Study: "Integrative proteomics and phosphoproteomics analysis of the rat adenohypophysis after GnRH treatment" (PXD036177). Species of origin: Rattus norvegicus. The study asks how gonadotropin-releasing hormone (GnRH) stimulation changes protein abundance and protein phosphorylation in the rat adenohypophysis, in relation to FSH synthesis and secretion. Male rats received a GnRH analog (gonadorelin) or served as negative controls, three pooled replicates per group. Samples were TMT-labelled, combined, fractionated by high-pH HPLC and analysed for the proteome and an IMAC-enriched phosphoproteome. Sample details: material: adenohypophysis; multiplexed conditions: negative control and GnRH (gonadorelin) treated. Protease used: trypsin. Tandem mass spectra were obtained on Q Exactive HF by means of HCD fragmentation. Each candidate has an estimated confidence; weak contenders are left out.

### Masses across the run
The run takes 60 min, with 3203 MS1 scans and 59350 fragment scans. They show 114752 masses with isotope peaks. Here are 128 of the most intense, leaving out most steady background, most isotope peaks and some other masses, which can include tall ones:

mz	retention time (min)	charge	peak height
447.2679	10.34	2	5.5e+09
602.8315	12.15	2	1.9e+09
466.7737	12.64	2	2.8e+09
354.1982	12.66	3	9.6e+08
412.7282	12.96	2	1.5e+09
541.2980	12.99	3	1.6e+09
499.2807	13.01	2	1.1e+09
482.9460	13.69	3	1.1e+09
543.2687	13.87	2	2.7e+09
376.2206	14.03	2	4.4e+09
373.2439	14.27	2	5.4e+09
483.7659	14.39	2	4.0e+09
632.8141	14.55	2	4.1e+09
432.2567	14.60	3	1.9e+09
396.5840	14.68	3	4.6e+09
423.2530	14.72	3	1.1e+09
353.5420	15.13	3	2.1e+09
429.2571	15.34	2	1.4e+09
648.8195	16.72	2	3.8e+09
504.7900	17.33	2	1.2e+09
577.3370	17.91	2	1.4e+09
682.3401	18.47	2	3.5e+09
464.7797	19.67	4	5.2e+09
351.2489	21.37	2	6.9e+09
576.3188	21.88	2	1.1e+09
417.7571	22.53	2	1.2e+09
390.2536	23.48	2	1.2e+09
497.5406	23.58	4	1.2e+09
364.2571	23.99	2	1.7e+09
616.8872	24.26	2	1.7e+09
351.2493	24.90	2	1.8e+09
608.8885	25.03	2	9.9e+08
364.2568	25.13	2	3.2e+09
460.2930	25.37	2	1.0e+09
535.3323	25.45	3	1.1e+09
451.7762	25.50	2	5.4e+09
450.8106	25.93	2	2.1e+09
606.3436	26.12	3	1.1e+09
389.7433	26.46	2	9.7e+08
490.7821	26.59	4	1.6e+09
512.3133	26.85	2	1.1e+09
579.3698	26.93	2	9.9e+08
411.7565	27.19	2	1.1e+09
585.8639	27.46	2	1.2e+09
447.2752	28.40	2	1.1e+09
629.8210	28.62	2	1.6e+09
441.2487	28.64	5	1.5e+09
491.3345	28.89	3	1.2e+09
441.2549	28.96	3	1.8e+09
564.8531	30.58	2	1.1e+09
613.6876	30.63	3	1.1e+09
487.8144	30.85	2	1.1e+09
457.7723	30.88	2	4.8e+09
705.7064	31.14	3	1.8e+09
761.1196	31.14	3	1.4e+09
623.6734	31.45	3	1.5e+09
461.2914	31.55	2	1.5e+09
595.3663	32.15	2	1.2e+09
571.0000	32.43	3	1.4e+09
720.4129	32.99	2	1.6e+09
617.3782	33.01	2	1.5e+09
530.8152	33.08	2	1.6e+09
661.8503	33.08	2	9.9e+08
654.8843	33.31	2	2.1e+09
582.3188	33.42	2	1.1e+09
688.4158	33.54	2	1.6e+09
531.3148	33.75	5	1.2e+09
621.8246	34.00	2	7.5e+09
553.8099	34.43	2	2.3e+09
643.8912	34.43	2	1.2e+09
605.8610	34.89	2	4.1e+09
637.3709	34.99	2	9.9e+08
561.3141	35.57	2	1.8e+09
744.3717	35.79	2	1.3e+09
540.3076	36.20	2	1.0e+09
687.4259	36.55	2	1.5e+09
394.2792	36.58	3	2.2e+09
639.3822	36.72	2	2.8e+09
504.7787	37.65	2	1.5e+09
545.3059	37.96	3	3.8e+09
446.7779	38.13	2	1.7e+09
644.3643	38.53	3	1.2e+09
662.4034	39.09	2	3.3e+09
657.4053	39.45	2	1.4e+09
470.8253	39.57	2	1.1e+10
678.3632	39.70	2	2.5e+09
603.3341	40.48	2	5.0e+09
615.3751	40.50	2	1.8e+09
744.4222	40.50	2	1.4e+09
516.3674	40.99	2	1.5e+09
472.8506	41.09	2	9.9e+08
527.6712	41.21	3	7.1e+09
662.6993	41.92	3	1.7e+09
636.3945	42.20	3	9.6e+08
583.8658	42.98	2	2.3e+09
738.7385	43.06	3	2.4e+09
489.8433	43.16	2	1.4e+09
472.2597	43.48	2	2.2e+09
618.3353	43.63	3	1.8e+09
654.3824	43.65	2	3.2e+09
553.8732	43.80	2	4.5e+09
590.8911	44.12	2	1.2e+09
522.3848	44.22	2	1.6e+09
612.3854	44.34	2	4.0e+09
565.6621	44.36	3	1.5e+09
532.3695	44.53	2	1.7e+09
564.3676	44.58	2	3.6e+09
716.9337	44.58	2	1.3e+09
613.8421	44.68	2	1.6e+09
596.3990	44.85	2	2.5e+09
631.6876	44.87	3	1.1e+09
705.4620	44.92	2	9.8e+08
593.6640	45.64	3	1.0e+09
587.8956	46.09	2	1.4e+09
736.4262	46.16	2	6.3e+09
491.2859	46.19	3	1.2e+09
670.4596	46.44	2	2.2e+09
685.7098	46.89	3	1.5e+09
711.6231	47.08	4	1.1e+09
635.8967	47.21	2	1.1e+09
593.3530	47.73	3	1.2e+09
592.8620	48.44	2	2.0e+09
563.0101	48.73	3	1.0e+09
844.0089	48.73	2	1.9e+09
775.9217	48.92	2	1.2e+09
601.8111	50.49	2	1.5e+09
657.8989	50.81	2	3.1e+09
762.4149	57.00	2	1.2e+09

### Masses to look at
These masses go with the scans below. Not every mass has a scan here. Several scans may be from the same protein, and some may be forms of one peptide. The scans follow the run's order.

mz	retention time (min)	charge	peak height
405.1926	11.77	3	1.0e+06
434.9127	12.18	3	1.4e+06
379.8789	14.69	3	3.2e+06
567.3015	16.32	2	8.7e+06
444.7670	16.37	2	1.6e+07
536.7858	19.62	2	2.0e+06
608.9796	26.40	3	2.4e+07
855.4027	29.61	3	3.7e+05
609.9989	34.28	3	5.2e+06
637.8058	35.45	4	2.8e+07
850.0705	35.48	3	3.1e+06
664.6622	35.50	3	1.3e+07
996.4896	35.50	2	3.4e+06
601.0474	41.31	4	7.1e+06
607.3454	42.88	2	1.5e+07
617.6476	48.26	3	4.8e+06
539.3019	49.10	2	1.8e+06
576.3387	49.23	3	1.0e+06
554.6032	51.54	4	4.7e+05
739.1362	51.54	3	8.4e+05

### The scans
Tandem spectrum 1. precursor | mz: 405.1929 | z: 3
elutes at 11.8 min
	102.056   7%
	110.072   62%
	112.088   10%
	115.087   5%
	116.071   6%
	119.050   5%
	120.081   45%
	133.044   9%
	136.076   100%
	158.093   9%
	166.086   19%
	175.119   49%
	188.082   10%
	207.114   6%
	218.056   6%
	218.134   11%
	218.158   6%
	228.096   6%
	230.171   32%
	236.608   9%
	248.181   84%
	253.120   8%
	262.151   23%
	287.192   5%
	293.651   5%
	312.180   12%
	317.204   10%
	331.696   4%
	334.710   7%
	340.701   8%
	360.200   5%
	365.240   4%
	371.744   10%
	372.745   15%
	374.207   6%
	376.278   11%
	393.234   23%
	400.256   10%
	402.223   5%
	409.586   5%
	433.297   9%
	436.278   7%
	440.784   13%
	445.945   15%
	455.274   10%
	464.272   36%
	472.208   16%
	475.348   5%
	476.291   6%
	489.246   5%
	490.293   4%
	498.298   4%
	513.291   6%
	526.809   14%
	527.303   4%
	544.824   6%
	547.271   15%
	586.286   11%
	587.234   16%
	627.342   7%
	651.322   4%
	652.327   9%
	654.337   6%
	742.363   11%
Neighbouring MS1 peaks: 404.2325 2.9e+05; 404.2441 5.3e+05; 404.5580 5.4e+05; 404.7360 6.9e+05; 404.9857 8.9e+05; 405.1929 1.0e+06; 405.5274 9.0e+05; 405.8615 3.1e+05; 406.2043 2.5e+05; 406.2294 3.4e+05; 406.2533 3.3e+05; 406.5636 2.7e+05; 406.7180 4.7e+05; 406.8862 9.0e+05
Assignments: 136.08 imm. Y | 110.07 imm. H | 175.12 y1 | 464.27 b2 | 230.17 intact tag | 393.23 b1 | 587.23 y4 | 472.21 y3 | 312.18 y2 | 742.36 b4 | 112.09 imm. R-NH3 | 158.09 y1-NH3 | 133.04 imm. C(cam) | 236.61 y3++ | 436.28 a2 | 228.10 y3-NH3++ | 365.24 a1
Putative IDs:
1. [+229.1629]-YAYDC[+57.0215]HR (prob. 99%)

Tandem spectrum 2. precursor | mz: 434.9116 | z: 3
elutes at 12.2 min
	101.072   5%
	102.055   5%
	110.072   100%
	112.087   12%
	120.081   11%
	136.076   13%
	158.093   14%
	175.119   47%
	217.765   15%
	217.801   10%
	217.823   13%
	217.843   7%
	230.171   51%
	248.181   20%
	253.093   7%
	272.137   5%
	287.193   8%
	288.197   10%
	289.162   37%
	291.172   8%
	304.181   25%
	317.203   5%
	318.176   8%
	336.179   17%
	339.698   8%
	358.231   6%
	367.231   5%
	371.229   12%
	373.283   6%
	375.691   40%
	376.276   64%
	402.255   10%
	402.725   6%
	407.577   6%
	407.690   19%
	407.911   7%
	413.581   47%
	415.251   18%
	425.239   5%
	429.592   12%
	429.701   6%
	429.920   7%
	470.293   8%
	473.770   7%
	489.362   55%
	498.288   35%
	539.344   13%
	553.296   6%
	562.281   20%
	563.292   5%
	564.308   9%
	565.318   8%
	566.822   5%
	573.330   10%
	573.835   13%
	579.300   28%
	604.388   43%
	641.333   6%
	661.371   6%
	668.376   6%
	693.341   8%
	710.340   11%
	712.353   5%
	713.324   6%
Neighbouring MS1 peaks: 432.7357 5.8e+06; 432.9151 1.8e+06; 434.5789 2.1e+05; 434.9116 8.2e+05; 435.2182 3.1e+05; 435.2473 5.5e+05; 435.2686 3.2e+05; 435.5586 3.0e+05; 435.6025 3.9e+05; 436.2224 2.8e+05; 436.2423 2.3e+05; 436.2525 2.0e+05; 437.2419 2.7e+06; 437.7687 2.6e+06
Assignments: 110.07 imm. H | 376.28 y1 | 489.36 y2 | 230.17 intact tag | 413.58 parent-CH4SO+++ | 604.39 y3 | 498.29 b3-CH4SO | 562.28 b3 | 407.69 b5++ | 415.25 b2 | 371.23 y4++ | 358.23 b1 | 101.07 imm. Q
Putative IDs:
1. [+229.1629]-QGM[+15.9949]HDLK[+229.1629] (prob. 90%)

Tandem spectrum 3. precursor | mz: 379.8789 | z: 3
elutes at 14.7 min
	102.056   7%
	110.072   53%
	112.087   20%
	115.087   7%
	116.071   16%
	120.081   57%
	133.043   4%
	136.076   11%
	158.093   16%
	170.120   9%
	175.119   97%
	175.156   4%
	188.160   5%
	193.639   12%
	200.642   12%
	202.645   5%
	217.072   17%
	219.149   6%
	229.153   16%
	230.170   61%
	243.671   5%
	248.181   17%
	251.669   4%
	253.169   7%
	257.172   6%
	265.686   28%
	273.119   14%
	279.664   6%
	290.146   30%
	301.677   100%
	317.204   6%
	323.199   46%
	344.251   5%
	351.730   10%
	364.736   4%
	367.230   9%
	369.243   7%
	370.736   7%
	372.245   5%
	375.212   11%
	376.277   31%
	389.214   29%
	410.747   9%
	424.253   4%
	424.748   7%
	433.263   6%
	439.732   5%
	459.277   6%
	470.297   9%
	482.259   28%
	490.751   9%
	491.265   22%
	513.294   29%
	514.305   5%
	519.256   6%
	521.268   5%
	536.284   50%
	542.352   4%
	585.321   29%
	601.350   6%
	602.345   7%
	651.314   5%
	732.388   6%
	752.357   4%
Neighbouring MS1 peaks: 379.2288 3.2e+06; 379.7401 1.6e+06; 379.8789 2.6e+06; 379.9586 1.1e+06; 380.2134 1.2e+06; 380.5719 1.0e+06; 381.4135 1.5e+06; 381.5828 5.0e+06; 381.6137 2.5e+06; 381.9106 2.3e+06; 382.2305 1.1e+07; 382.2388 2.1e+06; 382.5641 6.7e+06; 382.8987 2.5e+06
Assignments: 301.68 b3++ | 175.12 y1 | 230.17 intact tag | 120.08 imm. F | 536.28 y4 | 290.15 y2 | 585.32 b3-NH3 | 389.21 y3 | 482.26 b6++ | 112.09 imm. R-NH3 | 158.09 y1-NH3 | 273.12 y2-NH3 | 193.64 b1++ | 375.21 b4++ | 470.30 b2-NH3 | 602.35 b3 | 424.75 b5++ | 519.26 y4-NH3 | 732.39 b4-NH3 | 651.31 y5 | 752.36 y6
Putative IDs:
1. [+229.1629]-RTDFVDR (prob. 99%)

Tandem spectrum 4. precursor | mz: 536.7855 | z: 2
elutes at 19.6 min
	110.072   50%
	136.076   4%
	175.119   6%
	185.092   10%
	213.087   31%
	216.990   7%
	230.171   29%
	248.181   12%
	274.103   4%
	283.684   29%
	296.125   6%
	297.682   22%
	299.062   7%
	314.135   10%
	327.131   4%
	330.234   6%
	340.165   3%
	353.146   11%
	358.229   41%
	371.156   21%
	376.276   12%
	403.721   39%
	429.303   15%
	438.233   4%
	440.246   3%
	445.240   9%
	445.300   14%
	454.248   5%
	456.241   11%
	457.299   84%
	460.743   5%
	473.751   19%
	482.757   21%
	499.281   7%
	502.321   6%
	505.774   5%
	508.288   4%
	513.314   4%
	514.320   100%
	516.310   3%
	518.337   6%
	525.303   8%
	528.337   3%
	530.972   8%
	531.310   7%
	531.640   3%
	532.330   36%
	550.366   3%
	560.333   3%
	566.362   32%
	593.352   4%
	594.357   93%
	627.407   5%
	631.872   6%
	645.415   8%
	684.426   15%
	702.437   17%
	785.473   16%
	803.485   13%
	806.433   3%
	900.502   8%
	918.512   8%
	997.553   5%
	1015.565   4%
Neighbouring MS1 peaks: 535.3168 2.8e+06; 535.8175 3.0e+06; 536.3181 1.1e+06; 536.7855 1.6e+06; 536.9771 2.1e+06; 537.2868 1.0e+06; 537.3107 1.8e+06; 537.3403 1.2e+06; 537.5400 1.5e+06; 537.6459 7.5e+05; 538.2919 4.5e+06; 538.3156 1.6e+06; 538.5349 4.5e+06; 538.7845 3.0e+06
Assignments: 358.23 b2 | 230.17 intact tag | 175.12 y1 | 330.23 a2 | 136.08 imm. Y
Putative IDs:
1. [+229.1629]-AGDVYYR (prob. 80%)

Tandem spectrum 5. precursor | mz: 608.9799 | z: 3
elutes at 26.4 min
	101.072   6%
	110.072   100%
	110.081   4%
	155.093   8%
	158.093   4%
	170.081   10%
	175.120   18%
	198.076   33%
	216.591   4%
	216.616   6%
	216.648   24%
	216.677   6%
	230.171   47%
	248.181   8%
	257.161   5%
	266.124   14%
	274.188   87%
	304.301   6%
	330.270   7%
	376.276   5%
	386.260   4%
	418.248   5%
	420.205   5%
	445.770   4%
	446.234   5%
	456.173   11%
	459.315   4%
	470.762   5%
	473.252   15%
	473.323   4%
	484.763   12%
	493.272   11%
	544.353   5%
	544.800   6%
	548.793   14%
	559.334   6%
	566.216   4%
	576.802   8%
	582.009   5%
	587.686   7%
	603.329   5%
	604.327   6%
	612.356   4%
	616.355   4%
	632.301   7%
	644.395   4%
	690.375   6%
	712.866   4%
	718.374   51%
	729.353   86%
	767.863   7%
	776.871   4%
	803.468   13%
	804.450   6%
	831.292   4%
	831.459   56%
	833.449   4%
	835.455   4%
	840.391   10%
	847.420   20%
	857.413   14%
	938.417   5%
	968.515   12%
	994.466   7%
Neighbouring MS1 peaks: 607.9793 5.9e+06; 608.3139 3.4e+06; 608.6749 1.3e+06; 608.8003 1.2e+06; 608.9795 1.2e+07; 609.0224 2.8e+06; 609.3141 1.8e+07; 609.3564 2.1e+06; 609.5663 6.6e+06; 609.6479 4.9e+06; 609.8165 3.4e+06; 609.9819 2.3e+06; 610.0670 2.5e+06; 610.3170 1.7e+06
Assignments: 110.07 imm. H | 274.19 y2 | 729.35 y7 | 831.46 b5 | 718.37 b4 | 230.17 intact tag | 175.12 y1 | 857.41 y8 | 266.12 int(HQ) | 548.79 b7++ | 803.47 a5 | 968.52 b6 | 484.76 b6++ | 456.17 int(PGEGD) | 840.39 y8-NH3 | 632.30 y6 | 767.86 b12-NH3++ | 994.47 y9 | 604.33 b3 | 690.38 a4 | 101.07 imm. Q | 446.23 y4 | 420.21 y8-H2O++ | 418.25 b2 | 257.16 y2-NH3 | 158.09 y1-NH3
Putative IDs:
1. [+229.1629]-TSWNIHQPGEGDVR (prob. 99%)

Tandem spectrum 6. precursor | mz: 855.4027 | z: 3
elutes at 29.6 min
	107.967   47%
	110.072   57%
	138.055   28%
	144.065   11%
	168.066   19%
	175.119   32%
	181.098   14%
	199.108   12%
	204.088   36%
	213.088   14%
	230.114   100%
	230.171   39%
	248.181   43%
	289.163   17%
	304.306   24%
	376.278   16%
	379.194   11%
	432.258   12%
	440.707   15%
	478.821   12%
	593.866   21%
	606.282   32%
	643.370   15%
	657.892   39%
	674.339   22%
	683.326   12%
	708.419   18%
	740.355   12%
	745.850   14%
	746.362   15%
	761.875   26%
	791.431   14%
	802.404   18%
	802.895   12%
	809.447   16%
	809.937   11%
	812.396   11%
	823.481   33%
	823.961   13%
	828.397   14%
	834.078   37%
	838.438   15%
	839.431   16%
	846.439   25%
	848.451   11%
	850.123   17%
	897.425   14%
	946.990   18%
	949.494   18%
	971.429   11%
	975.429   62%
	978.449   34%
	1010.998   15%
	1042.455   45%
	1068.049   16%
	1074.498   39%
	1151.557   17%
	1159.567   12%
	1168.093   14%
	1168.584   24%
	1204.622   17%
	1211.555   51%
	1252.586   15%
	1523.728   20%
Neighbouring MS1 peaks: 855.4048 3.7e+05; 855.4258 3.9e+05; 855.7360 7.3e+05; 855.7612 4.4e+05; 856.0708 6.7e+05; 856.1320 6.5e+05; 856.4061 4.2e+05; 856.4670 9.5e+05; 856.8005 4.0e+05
Assignments: 975.43 y7 | 110.07 imm. H | 1211.56 y9 | 1042.46 b7 | 1074.50 y8 | 230.17 intact tag | 606.28 y9++ | 175.12 y1 | 761.88 y12++ | 289.16 y2 | 745.85 b11++ | 740.36 b4 | 683.33 y5
Putative IDs:
1. [+229.1629]-FTM[+15.9949]DC[+57.0215]AAPTIHVYEQHENR (prob. 99%)

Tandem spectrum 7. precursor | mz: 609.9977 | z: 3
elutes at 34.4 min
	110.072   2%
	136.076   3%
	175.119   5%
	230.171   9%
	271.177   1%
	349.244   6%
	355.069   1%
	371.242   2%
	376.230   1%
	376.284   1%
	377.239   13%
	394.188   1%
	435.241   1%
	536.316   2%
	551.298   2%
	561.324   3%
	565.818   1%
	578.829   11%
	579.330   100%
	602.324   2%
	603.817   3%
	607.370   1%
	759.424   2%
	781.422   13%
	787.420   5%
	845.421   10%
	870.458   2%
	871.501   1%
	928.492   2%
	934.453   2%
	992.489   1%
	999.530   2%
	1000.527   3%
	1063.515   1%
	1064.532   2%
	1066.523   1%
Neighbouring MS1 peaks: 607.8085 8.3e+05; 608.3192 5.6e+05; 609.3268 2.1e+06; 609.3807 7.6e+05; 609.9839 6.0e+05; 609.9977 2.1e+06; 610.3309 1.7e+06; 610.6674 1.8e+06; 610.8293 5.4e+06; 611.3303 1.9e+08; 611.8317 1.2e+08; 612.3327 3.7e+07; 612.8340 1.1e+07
Assignments: 230.17 intact tag | 175.12 y1 | 136.08 imm. Y | 110.07 imm. H | 394.19 b4++ | 871.50 y8
Putative IDs:
1. [+229.1629]-YPHC[+57.0215]AVNGLLVAER (prob. 60%)

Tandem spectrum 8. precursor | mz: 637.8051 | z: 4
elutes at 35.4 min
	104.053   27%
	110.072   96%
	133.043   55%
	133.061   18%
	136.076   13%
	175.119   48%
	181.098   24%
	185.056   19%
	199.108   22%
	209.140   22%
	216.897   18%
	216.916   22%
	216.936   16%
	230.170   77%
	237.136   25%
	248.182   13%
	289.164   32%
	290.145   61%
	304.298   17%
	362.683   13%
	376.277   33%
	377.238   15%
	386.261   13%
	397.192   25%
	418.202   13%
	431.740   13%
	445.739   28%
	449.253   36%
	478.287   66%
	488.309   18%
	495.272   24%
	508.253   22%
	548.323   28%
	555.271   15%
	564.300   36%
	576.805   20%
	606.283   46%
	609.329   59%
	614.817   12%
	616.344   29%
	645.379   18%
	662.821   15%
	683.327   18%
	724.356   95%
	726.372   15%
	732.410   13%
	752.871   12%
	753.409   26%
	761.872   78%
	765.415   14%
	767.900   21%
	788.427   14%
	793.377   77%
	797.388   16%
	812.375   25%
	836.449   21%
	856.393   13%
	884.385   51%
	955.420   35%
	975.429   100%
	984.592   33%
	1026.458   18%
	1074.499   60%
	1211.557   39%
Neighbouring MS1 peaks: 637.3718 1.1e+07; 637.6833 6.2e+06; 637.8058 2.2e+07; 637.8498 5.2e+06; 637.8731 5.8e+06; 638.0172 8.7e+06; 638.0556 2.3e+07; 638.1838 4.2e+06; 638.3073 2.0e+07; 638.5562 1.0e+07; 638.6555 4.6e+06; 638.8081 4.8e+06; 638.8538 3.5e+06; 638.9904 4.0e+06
Relative to scan 6, this peptide measures about 15.99 Da lighter. Shared peaks include scan 6's y1, y2, y5, y7, y8, y9, y9++ and y12++. Shifted by that mass: that scan's b4 to 724.36, b7 to 1026.46.
Assignments: 975.43 y7 | 110.07 imm. H | 724.36 b4 | 761.87 y12++ | 230.17 intact tag | 478.29 b2 | 1074.50 y8 | 609.33 b3 | 133.04 imm. C(cam) | 884.39 b5 | 175.12 y1 | 606.28 y9++ | 1211.56 y9 | 449.25 int(PTIH) | 955.42 b6 | 289.16 y2 | 548.32 int(PTIHV) | 104.05 imm. M | 812.38 y6 | 237.14 int(HV) | 181.10 int(PT-H2O) | 209.14 int(HV-CO) | 199.11 int(PT) | 508.25 y12+++ | 683.33 y5 | 1026.46 b7 | 797.39 y13++ | 377.24 b1 | 555.27 y4 | 662.82 y10++ | 418.20 y3 | 856.39 a5 | 136.08 imm. Y | 752.87 y12-H2O++
Putative IDs:
1. [+229.1629]-FTMDC[+57.0215]AAPTIHVYEQHENR (prob. 99%)

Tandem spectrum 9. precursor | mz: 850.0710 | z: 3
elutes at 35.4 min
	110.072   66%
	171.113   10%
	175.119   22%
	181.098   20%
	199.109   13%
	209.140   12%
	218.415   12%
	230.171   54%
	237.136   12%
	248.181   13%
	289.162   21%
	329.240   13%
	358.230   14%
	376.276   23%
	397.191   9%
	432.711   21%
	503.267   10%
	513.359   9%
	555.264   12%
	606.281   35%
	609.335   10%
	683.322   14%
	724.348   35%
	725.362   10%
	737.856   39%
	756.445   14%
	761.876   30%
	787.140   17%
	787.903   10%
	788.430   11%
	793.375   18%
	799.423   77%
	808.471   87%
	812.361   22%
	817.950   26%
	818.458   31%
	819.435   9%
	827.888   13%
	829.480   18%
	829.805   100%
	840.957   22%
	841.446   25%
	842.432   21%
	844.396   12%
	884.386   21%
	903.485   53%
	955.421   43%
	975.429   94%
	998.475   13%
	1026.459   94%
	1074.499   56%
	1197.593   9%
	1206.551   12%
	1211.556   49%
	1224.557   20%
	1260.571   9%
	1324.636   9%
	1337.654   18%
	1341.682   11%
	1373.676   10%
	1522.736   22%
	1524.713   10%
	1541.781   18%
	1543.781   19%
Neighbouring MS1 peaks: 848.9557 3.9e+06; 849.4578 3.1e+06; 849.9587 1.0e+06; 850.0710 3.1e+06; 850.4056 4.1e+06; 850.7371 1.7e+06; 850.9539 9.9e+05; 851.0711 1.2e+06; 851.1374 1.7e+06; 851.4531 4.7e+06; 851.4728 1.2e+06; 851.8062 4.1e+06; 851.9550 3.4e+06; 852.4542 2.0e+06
The same neutral mass as scan 8, at another charge and at about the same time. Shared peaks include scan 8's y4, y5, y6, y7, y8, y9, y9++ and y12++.
Assignments: 975.43 y7 | 1026.46 b7 | 110.07 imm. H | 1074.50 y8 | 230.17 intact tag | 1211.56 y9 | 955.42 b6 | 737.86 b11++ | 606.28 y9++ | 724.35 b4 | 761.88 y12++ | 812.36 y6 | 175.12 y1 | 1522.74 y12 | 289.16 y2 | 884.39 b5 | 1224.56 b9 | 181.10 int(PT-H2O) | 1337.65 b10 | 683.32 y5 | 199.11 int(PT) | 237.14 int(HV) | 555.26 y4 | 844.40 parent-NH3+++ | 1206.55 b9-H2O | 209.14 int(HV-CO) | 171.11 int(PT-CO) | 1324.64 y10
Putative IDs:
1. [+229.1629]-FTMDC[+57.0215]AAPTIHVYEQHENR (prob. 99%)

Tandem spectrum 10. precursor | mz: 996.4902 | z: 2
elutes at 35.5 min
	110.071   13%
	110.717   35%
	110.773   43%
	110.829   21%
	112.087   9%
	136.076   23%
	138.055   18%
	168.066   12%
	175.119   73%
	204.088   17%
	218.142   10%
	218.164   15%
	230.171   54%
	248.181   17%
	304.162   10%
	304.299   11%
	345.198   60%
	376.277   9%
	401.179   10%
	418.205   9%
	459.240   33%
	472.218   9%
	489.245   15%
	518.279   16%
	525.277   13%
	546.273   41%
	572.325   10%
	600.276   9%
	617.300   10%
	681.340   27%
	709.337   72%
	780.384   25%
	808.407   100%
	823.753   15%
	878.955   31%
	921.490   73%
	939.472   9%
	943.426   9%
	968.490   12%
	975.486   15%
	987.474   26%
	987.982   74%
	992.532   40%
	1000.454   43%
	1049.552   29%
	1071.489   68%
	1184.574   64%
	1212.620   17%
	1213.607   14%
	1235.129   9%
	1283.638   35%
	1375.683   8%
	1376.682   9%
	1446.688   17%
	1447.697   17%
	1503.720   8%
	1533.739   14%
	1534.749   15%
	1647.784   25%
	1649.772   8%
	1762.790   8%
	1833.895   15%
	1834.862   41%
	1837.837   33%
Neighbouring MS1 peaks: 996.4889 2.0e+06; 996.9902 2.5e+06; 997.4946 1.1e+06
Assignments: 808.41 b5 | 987.98 parent-NH3++ | 175.12 y1 | 921.49 b6 | 709.34 b4 | 1071.49 y9 | 1184.57 y10 | 345.20 b1 | 230.17 intact tag | 1000.45 y8 | 546.27 b3 | 992.53 b7 | 1283.64 y11 | 459.24 b2 | 1049.55 b8 | 681.34 a4 | 987.47 parent-H2O++ | 1647.78 y14 | 136.08 imm. Y | 1212.62 b9 | 518.28 a3 | 489.25 y4 | 1534.75 y13 M+1 | 1533.74 y13 | 401.18 y3-NH3 | 617.30 y5 | 304.16 y2 | 943.43 y7 | 1376.68 b10 M+1 | 112.09 imm. R-NH3 | 600.28 y5-NH3 | 472.22 y7++ | 418.21 y3 | 1375.68 b10 | 1503.72 b11
Putative IDs:
1. [+229.1629]-DNSYVIAGYYQANER (prob. 99%)

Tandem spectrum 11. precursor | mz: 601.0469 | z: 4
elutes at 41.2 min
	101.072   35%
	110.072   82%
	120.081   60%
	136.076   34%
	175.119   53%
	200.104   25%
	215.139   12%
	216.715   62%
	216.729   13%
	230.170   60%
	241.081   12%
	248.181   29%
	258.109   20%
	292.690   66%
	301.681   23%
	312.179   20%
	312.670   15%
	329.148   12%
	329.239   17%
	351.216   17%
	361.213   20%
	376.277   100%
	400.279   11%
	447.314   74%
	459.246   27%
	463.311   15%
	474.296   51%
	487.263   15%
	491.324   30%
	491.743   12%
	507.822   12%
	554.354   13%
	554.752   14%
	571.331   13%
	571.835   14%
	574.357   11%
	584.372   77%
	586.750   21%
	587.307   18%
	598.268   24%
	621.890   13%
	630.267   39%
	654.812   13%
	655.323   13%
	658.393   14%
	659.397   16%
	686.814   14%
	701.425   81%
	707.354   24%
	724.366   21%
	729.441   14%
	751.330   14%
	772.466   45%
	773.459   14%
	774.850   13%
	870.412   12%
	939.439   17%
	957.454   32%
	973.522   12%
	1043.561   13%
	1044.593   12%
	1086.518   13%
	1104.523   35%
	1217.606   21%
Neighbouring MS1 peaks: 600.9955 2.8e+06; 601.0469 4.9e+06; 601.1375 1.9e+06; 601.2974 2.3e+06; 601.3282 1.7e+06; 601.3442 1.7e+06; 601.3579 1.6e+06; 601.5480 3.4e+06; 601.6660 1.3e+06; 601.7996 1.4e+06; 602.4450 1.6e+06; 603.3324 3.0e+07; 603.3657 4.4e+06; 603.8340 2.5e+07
Assignments: 110.07 imm. H | 701.43 b4 | 230.17 intact tag | 120.08 imm. F | 175.12 y1 | 474.30 b2 | 772.47 b5 | 630.27 y10++ | 101.07 imm. Q | 459.25 y3 | 598.27 y10-CH4SO++ | 724.37 y5 | 586.75 y9++ | 312.18 y2 | 361.21 b1 | 587.31 y4 | 686.81 y11++ | 554.75 y9-CH4SO++ | 751.33 y12++ | 654.81 y11-CH4SO++ | 329.15 int(AQE) | 574.36 a3
Putative IDs:
1. [+229.1629]-MLQVAQELSGEDM[+15.9949]HQFHR (prob. 99%)

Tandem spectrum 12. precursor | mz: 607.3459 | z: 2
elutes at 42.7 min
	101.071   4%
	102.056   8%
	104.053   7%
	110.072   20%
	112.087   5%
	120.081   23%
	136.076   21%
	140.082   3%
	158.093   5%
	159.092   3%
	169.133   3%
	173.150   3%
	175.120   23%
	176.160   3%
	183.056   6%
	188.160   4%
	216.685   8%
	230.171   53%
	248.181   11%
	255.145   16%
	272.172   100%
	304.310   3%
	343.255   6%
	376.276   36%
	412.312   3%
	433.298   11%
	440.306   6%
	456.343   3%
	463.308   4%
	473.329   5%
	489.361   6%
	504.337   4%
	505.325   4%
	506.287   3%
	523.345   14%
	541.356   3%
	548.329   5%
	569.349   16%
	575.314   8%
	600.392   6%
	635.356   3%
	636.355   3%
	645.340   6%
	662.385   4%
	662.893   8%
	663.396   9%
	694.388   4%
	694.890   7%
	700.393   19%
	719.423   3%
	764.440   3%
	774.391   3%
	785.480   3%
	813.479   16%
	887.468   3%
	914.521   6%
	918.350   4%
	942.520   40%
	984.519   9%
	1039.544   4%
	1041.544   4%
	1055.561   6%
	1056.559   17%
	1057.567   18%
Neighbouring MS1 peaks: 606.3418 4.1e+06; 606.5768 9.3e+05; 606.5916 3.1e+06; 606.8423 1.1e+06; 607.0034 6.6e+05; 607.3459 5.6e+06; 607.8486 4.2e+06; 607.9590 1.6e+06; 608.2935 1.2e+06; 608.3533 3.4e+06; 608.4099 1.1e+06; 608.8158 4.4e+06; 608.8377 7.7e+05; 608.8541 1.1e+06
Assignments: no assignments
Putative IDs: no confident match

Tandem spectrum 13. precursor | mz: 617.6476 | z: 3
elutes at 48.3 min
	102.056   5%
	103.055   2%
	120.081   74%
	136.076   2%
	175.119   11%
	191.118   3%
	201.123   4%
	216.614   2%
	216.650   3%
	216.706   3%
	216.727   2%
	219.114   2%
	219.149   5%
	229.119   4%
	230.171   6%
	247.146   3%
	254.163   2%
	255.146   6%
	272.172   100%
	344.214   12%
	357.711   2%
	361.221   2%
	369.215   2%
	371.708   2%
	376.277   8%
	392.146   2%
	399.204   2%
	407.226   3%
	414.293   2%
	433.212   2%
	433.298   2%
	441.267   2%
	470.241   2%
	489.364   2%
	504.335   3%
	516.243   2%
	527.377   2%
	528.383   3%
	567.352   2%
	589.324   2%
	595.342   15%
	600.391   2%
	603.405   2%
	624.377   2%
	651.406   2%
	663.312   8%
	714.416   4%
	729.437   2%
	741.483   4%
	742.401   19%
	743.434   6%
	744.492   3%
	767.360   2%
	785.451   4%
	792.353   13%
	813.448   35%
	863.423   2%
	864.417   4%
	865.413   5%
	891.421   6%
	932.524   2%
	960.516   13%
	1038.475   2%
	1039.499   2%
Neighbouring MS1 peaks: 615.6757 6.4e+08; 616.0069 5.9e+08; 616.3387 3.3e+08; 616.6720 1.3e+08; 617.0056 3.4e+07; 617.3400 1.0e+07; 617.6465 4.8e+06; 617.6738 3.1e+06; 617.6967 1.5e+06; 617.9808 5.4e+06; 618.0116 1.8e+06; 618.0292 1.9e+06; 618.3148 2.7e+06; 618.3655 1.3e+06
Assignments: 272.17 y2 | 120.08 imm. F | 813.45 b6 | 595.34 b4 | 960.52 b7 | 792.35 y6 | 344.21 b1 | 175.12 y1 | 663.31 y5 | 255.15 y2-NH3 | 891.42 y7 | 230.17 intact tag | 219.15 int(FV-CO) | 102.06 imm. E | 229.12 int(VE) | 785.45 a6 | 201.12 int(VE-CO) | 191.12 int(FA-CO) | 247.15 int(FV) | 470.24 int(PPGFA) | 932.52 a7 | 441.27 b2 | 219.11 int(FA) | 516.24 y4 | 254.16 y2-H2O | 399.20 int(PPGF) | 392.15 int(FED)
Putative IDs:
1. [+229.1629]-NPPGFAFVEFEDPR (prob. 99%)

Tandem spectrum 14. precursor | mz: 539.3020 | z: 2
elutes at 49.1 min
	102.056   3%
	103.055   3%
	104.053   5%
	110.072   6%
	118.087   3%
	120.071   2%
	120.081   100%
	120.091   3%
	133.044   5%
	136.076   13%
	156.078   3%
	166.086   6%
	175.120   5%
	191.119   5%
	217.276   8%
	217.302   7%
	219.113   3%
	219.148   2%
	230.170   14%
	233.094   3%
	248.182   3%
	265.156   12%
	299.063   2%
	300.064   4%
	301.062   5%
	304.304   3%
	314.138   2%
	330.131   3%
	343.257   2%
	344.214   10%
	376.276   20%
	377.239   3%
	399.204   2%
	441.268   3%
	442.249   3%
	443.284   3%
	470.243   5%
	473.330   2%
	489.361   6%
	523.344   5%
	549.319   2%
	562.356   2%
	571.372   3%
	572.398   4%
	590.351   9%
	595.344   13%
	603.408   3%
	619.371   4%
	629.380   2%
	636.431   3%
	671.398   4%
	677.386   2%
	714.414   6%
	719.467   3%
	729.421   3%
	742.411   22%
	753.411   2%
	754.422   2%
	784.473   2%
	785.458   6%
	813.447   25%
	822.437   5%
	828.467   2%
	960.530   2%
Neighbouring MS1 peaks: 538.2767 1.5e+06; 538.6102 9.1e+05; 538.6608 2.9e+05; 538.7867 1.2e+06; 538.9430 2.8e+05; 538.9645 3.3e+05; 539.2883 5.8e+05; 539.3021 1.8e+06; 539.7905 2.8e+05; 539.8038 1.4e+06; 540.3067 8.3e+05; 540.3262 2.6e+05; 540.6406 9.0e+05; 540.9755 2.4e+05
Against scan 13, this peptide measures about 773.33 Da lighter. The peaks in common include scan 13's b1, b2, b4, b6 and b7. Moved by the same mass: scan 13's y7 to 118.09 (y1 here).
Assignments: 120.08 imm. F | 813.45 b6 | 742.41 b5 | 230.17 intact tag | 595.34 b4 | 265.16 y2 | 344.21 b1 | 785.46 a6 | 714.41 a5 | 191.12 int(FA-CO) | 470.24 int(PPGFA) | 219.11 int(FA) | 441.27 b2 | 118.09 y1 | 399.20 int(PPGF) | 960.53 b7
Putative IDs:
1. [+229.1629]-NPPGFAFV (prob. 98%)

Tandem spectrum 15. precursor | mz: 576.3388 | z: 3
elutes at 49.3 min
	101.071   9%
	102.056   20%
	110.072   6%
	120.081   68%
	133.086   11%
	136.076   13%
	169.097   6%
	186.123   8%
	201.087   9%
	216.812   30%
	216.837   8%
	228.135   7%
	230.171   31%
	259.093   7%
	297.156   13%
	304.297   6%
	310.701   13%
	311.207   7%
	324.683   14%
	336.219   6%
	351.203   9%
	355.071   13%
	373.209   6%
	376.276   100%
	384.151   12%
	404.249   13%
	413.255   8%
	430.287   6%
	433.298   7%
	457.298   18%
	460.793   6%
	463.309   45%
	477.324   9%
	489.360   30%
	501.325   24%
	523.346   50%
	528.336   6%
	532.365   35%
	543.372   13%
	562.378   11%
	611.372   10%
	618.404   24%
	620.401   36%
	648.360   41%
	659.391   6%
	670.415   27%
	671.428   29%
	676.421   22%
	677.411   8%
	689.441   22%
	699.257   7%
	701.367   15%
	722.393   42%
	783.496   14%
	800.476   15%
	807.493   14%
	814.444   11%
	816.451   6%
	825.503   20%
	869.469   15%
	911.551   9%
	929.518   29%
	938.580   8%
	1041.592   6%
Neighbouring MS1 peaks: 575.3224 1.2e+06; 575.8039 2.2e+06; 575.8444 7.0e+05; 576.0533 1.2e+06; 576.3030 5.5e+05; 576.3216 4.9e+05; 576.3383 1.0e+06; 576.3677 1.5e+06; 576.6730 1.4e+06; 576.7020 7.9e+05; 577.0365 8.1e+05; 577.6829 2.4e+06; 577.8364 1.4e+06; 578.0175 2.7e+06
Assignments: 376.28 y1 | 120.08 imm. F | 523.35 y2 | 648.36 b4 | 230.17 intact tag | 670.42 y3 | 501.33 b3 | 783.50 y4 | 297.16 int(PAQ) | 101.07 imm. Q | 911.55 y5 | 816.45 b6
Putative IDs:
1. [+229.1629]-SALM[+15.9949]PAQLFFK[+229.1629] (prob. 99%)
Further peaks fit a co-eluting peptide: [+229.1629]-NIPGITLLNVSK[+229.1629], 3+, precursor 576.37. Ions: 457.30 b2 | 463.31 y2 | 562.38 y3 | 611.37 b4 | 676.42 y4 | 825.50 b6

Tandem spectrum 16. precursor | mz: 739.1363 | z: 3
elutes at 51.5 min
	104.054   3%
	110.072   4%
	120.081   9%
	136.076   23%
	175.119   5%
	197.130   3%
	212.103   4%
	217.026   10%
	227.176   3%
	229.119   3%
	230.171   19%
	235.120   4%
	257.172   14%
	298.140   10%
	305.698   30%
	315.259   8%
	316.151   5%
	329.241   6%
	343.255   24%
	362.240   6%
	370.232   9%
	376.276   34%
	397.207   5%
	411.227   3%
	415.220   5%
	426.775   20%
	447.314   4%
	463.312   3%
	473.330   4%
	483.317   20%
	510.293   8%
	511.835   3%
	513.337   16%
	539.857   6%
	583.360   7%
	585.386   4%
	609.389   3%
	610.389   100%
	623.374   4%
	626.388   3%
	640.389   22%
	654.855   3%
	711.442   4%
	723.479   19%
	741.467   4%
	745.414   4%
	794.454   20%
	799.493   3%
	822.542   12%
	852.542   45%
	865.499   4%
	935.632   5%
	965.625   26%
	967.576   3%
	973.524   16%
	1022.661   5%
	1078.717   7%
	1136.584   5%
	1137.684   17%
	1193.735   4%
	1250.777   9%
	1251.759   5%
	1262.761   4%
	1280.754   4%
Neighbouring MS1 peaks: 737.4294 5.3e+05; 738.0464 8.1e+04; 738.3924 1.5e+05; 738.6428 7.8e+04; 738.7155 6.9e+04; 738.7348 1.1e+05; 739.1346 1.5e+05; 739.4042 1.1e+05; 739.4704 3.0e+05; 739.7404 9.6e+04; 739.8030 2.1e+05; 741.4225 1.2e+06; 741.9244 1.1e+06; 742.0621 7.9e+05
Assignments: 610.39 y3 | 852.54 b6 | 376.28 y1 | 305.70 y3++ | 965.63 b7 | 343.26 b1 | 640.39 b4 | 723.48 y4 | 230.17 intact tag | 1137.68 y8 | 513.34 y2 | 257.17 y2++ | 822.54 y5 | 298.14 int(PAE) | 1250.78 y9 | 315.26 a1 | 510.29 int(PAEVL) | 1078.72 b8 | 362.24 y4++ | 397.21 int(PAEV) | 415.22 int(N[+0.9840]SIV) | 935.63 y6 | 316.15 int(LN[+0.9840]S) | 1022.66 y7 | 1262.76 b10-H2O | 623.37 int(PAEVLI) | 1193.74 b9 | 235.12 int(PH) | 110.07 imm. H | 511.84 y7++ | 227.18 int(LI) | 229.12 int(EV)
Putative IDs:
1. [+229.1629]-IPAEVLILN[+0.9840]SIVLPHK[+229.1629] (prob. 99%)

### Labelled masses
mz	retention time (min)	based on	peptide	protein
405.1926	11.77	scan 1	[+229.1629]-YAYDC[+57.0215]HR	Srsf7
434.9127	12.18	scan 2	[+229.1629]-QGM[+15.9949]HDLK[+229.1629]	Pik3c3
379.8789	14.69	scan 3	[+229.1629]-RTDFVDR	Sned1
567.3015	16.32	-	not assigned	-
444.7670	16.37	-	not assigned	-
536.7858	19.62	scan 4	[+229.1629]-AGDVYYR (uncertain)	Sned1, if the peptide is right
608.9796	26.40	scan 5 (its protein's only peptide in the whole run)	[+229.1629]-TSWNIHQPGEGDVR	Mthfs (rests on one peptide)
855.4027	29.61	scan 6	[+229.1629]-FTM[+15.9949]DC[+57.0215]AAPTIHVYEQHENR	Emc8
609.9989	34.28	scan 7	[+229.1629]-YPHC[+57.0215]AVNGLLVAER (uncertain)	Emc8, if the peptide is right
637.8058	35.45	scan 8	[+229.1629]-FTMDC[+57.0215]AAPTIHVYEQHENR	Emc8
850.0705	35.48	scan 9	[+229.1629]-FTMDC[+57.0215]AAPTIHVYEQHENR	Emc8
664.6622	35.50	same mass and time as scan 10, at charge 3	[+229.1629]-DNSYVIAGYYQANER	Emc8
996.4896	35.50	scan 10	[+229.1629]-DNSYVIAGYYQANER	Emc8
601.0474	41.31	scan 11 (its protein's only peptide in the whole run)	[+229.1629]-MLQVAQELSGEDM[+15.9949]HQFHR	Tsnax (rests on one peptide)
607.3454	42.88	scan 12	not assigned	-
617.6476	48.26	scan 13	[+229.1629]-NPPGFAFVEFEDPR	Srsf7
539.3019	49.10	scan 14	[+229.1629]-NPPGFAFV	Srsf7
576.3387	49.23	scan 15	[+229.1629]-SALM[+15.9949]PAQLFFK[+229.1629]	Pik3c3
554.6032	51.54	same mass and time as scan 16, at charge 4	[+229.1629]-IPAEVLILN[+0.9840]SIVLPHK[+229.1629]	Gmppa
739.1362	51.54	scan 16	[+229.1629]-IPAEVLILN[+0.9840]SIVLPHK[+229.1629]	Gmppa

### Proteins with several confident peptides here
- Scans 1, 13 and 14: 3 peptides of Serine/arginine-rich splicing factor 7 (Srsf7, A6H9R6). These scans cover residues 45-58 and 115-121 of its 238 residues.
- Scans 2 and 15: 2 peptides of Phosphatidylinositol 3-kinase catalytic subunit type 3 (Pik3c3, O88763). These scans cover residues 138-144 and 614-624 of its 887 residues.
- Scans 6, 8, 9 and 10: 2 peptides of ER membrane protein complex subunit 8 (Emc8, Q5FVL2). These scans cover residues 81-95 and 129-147 of its 207 residues. Scan 7 may belong here too.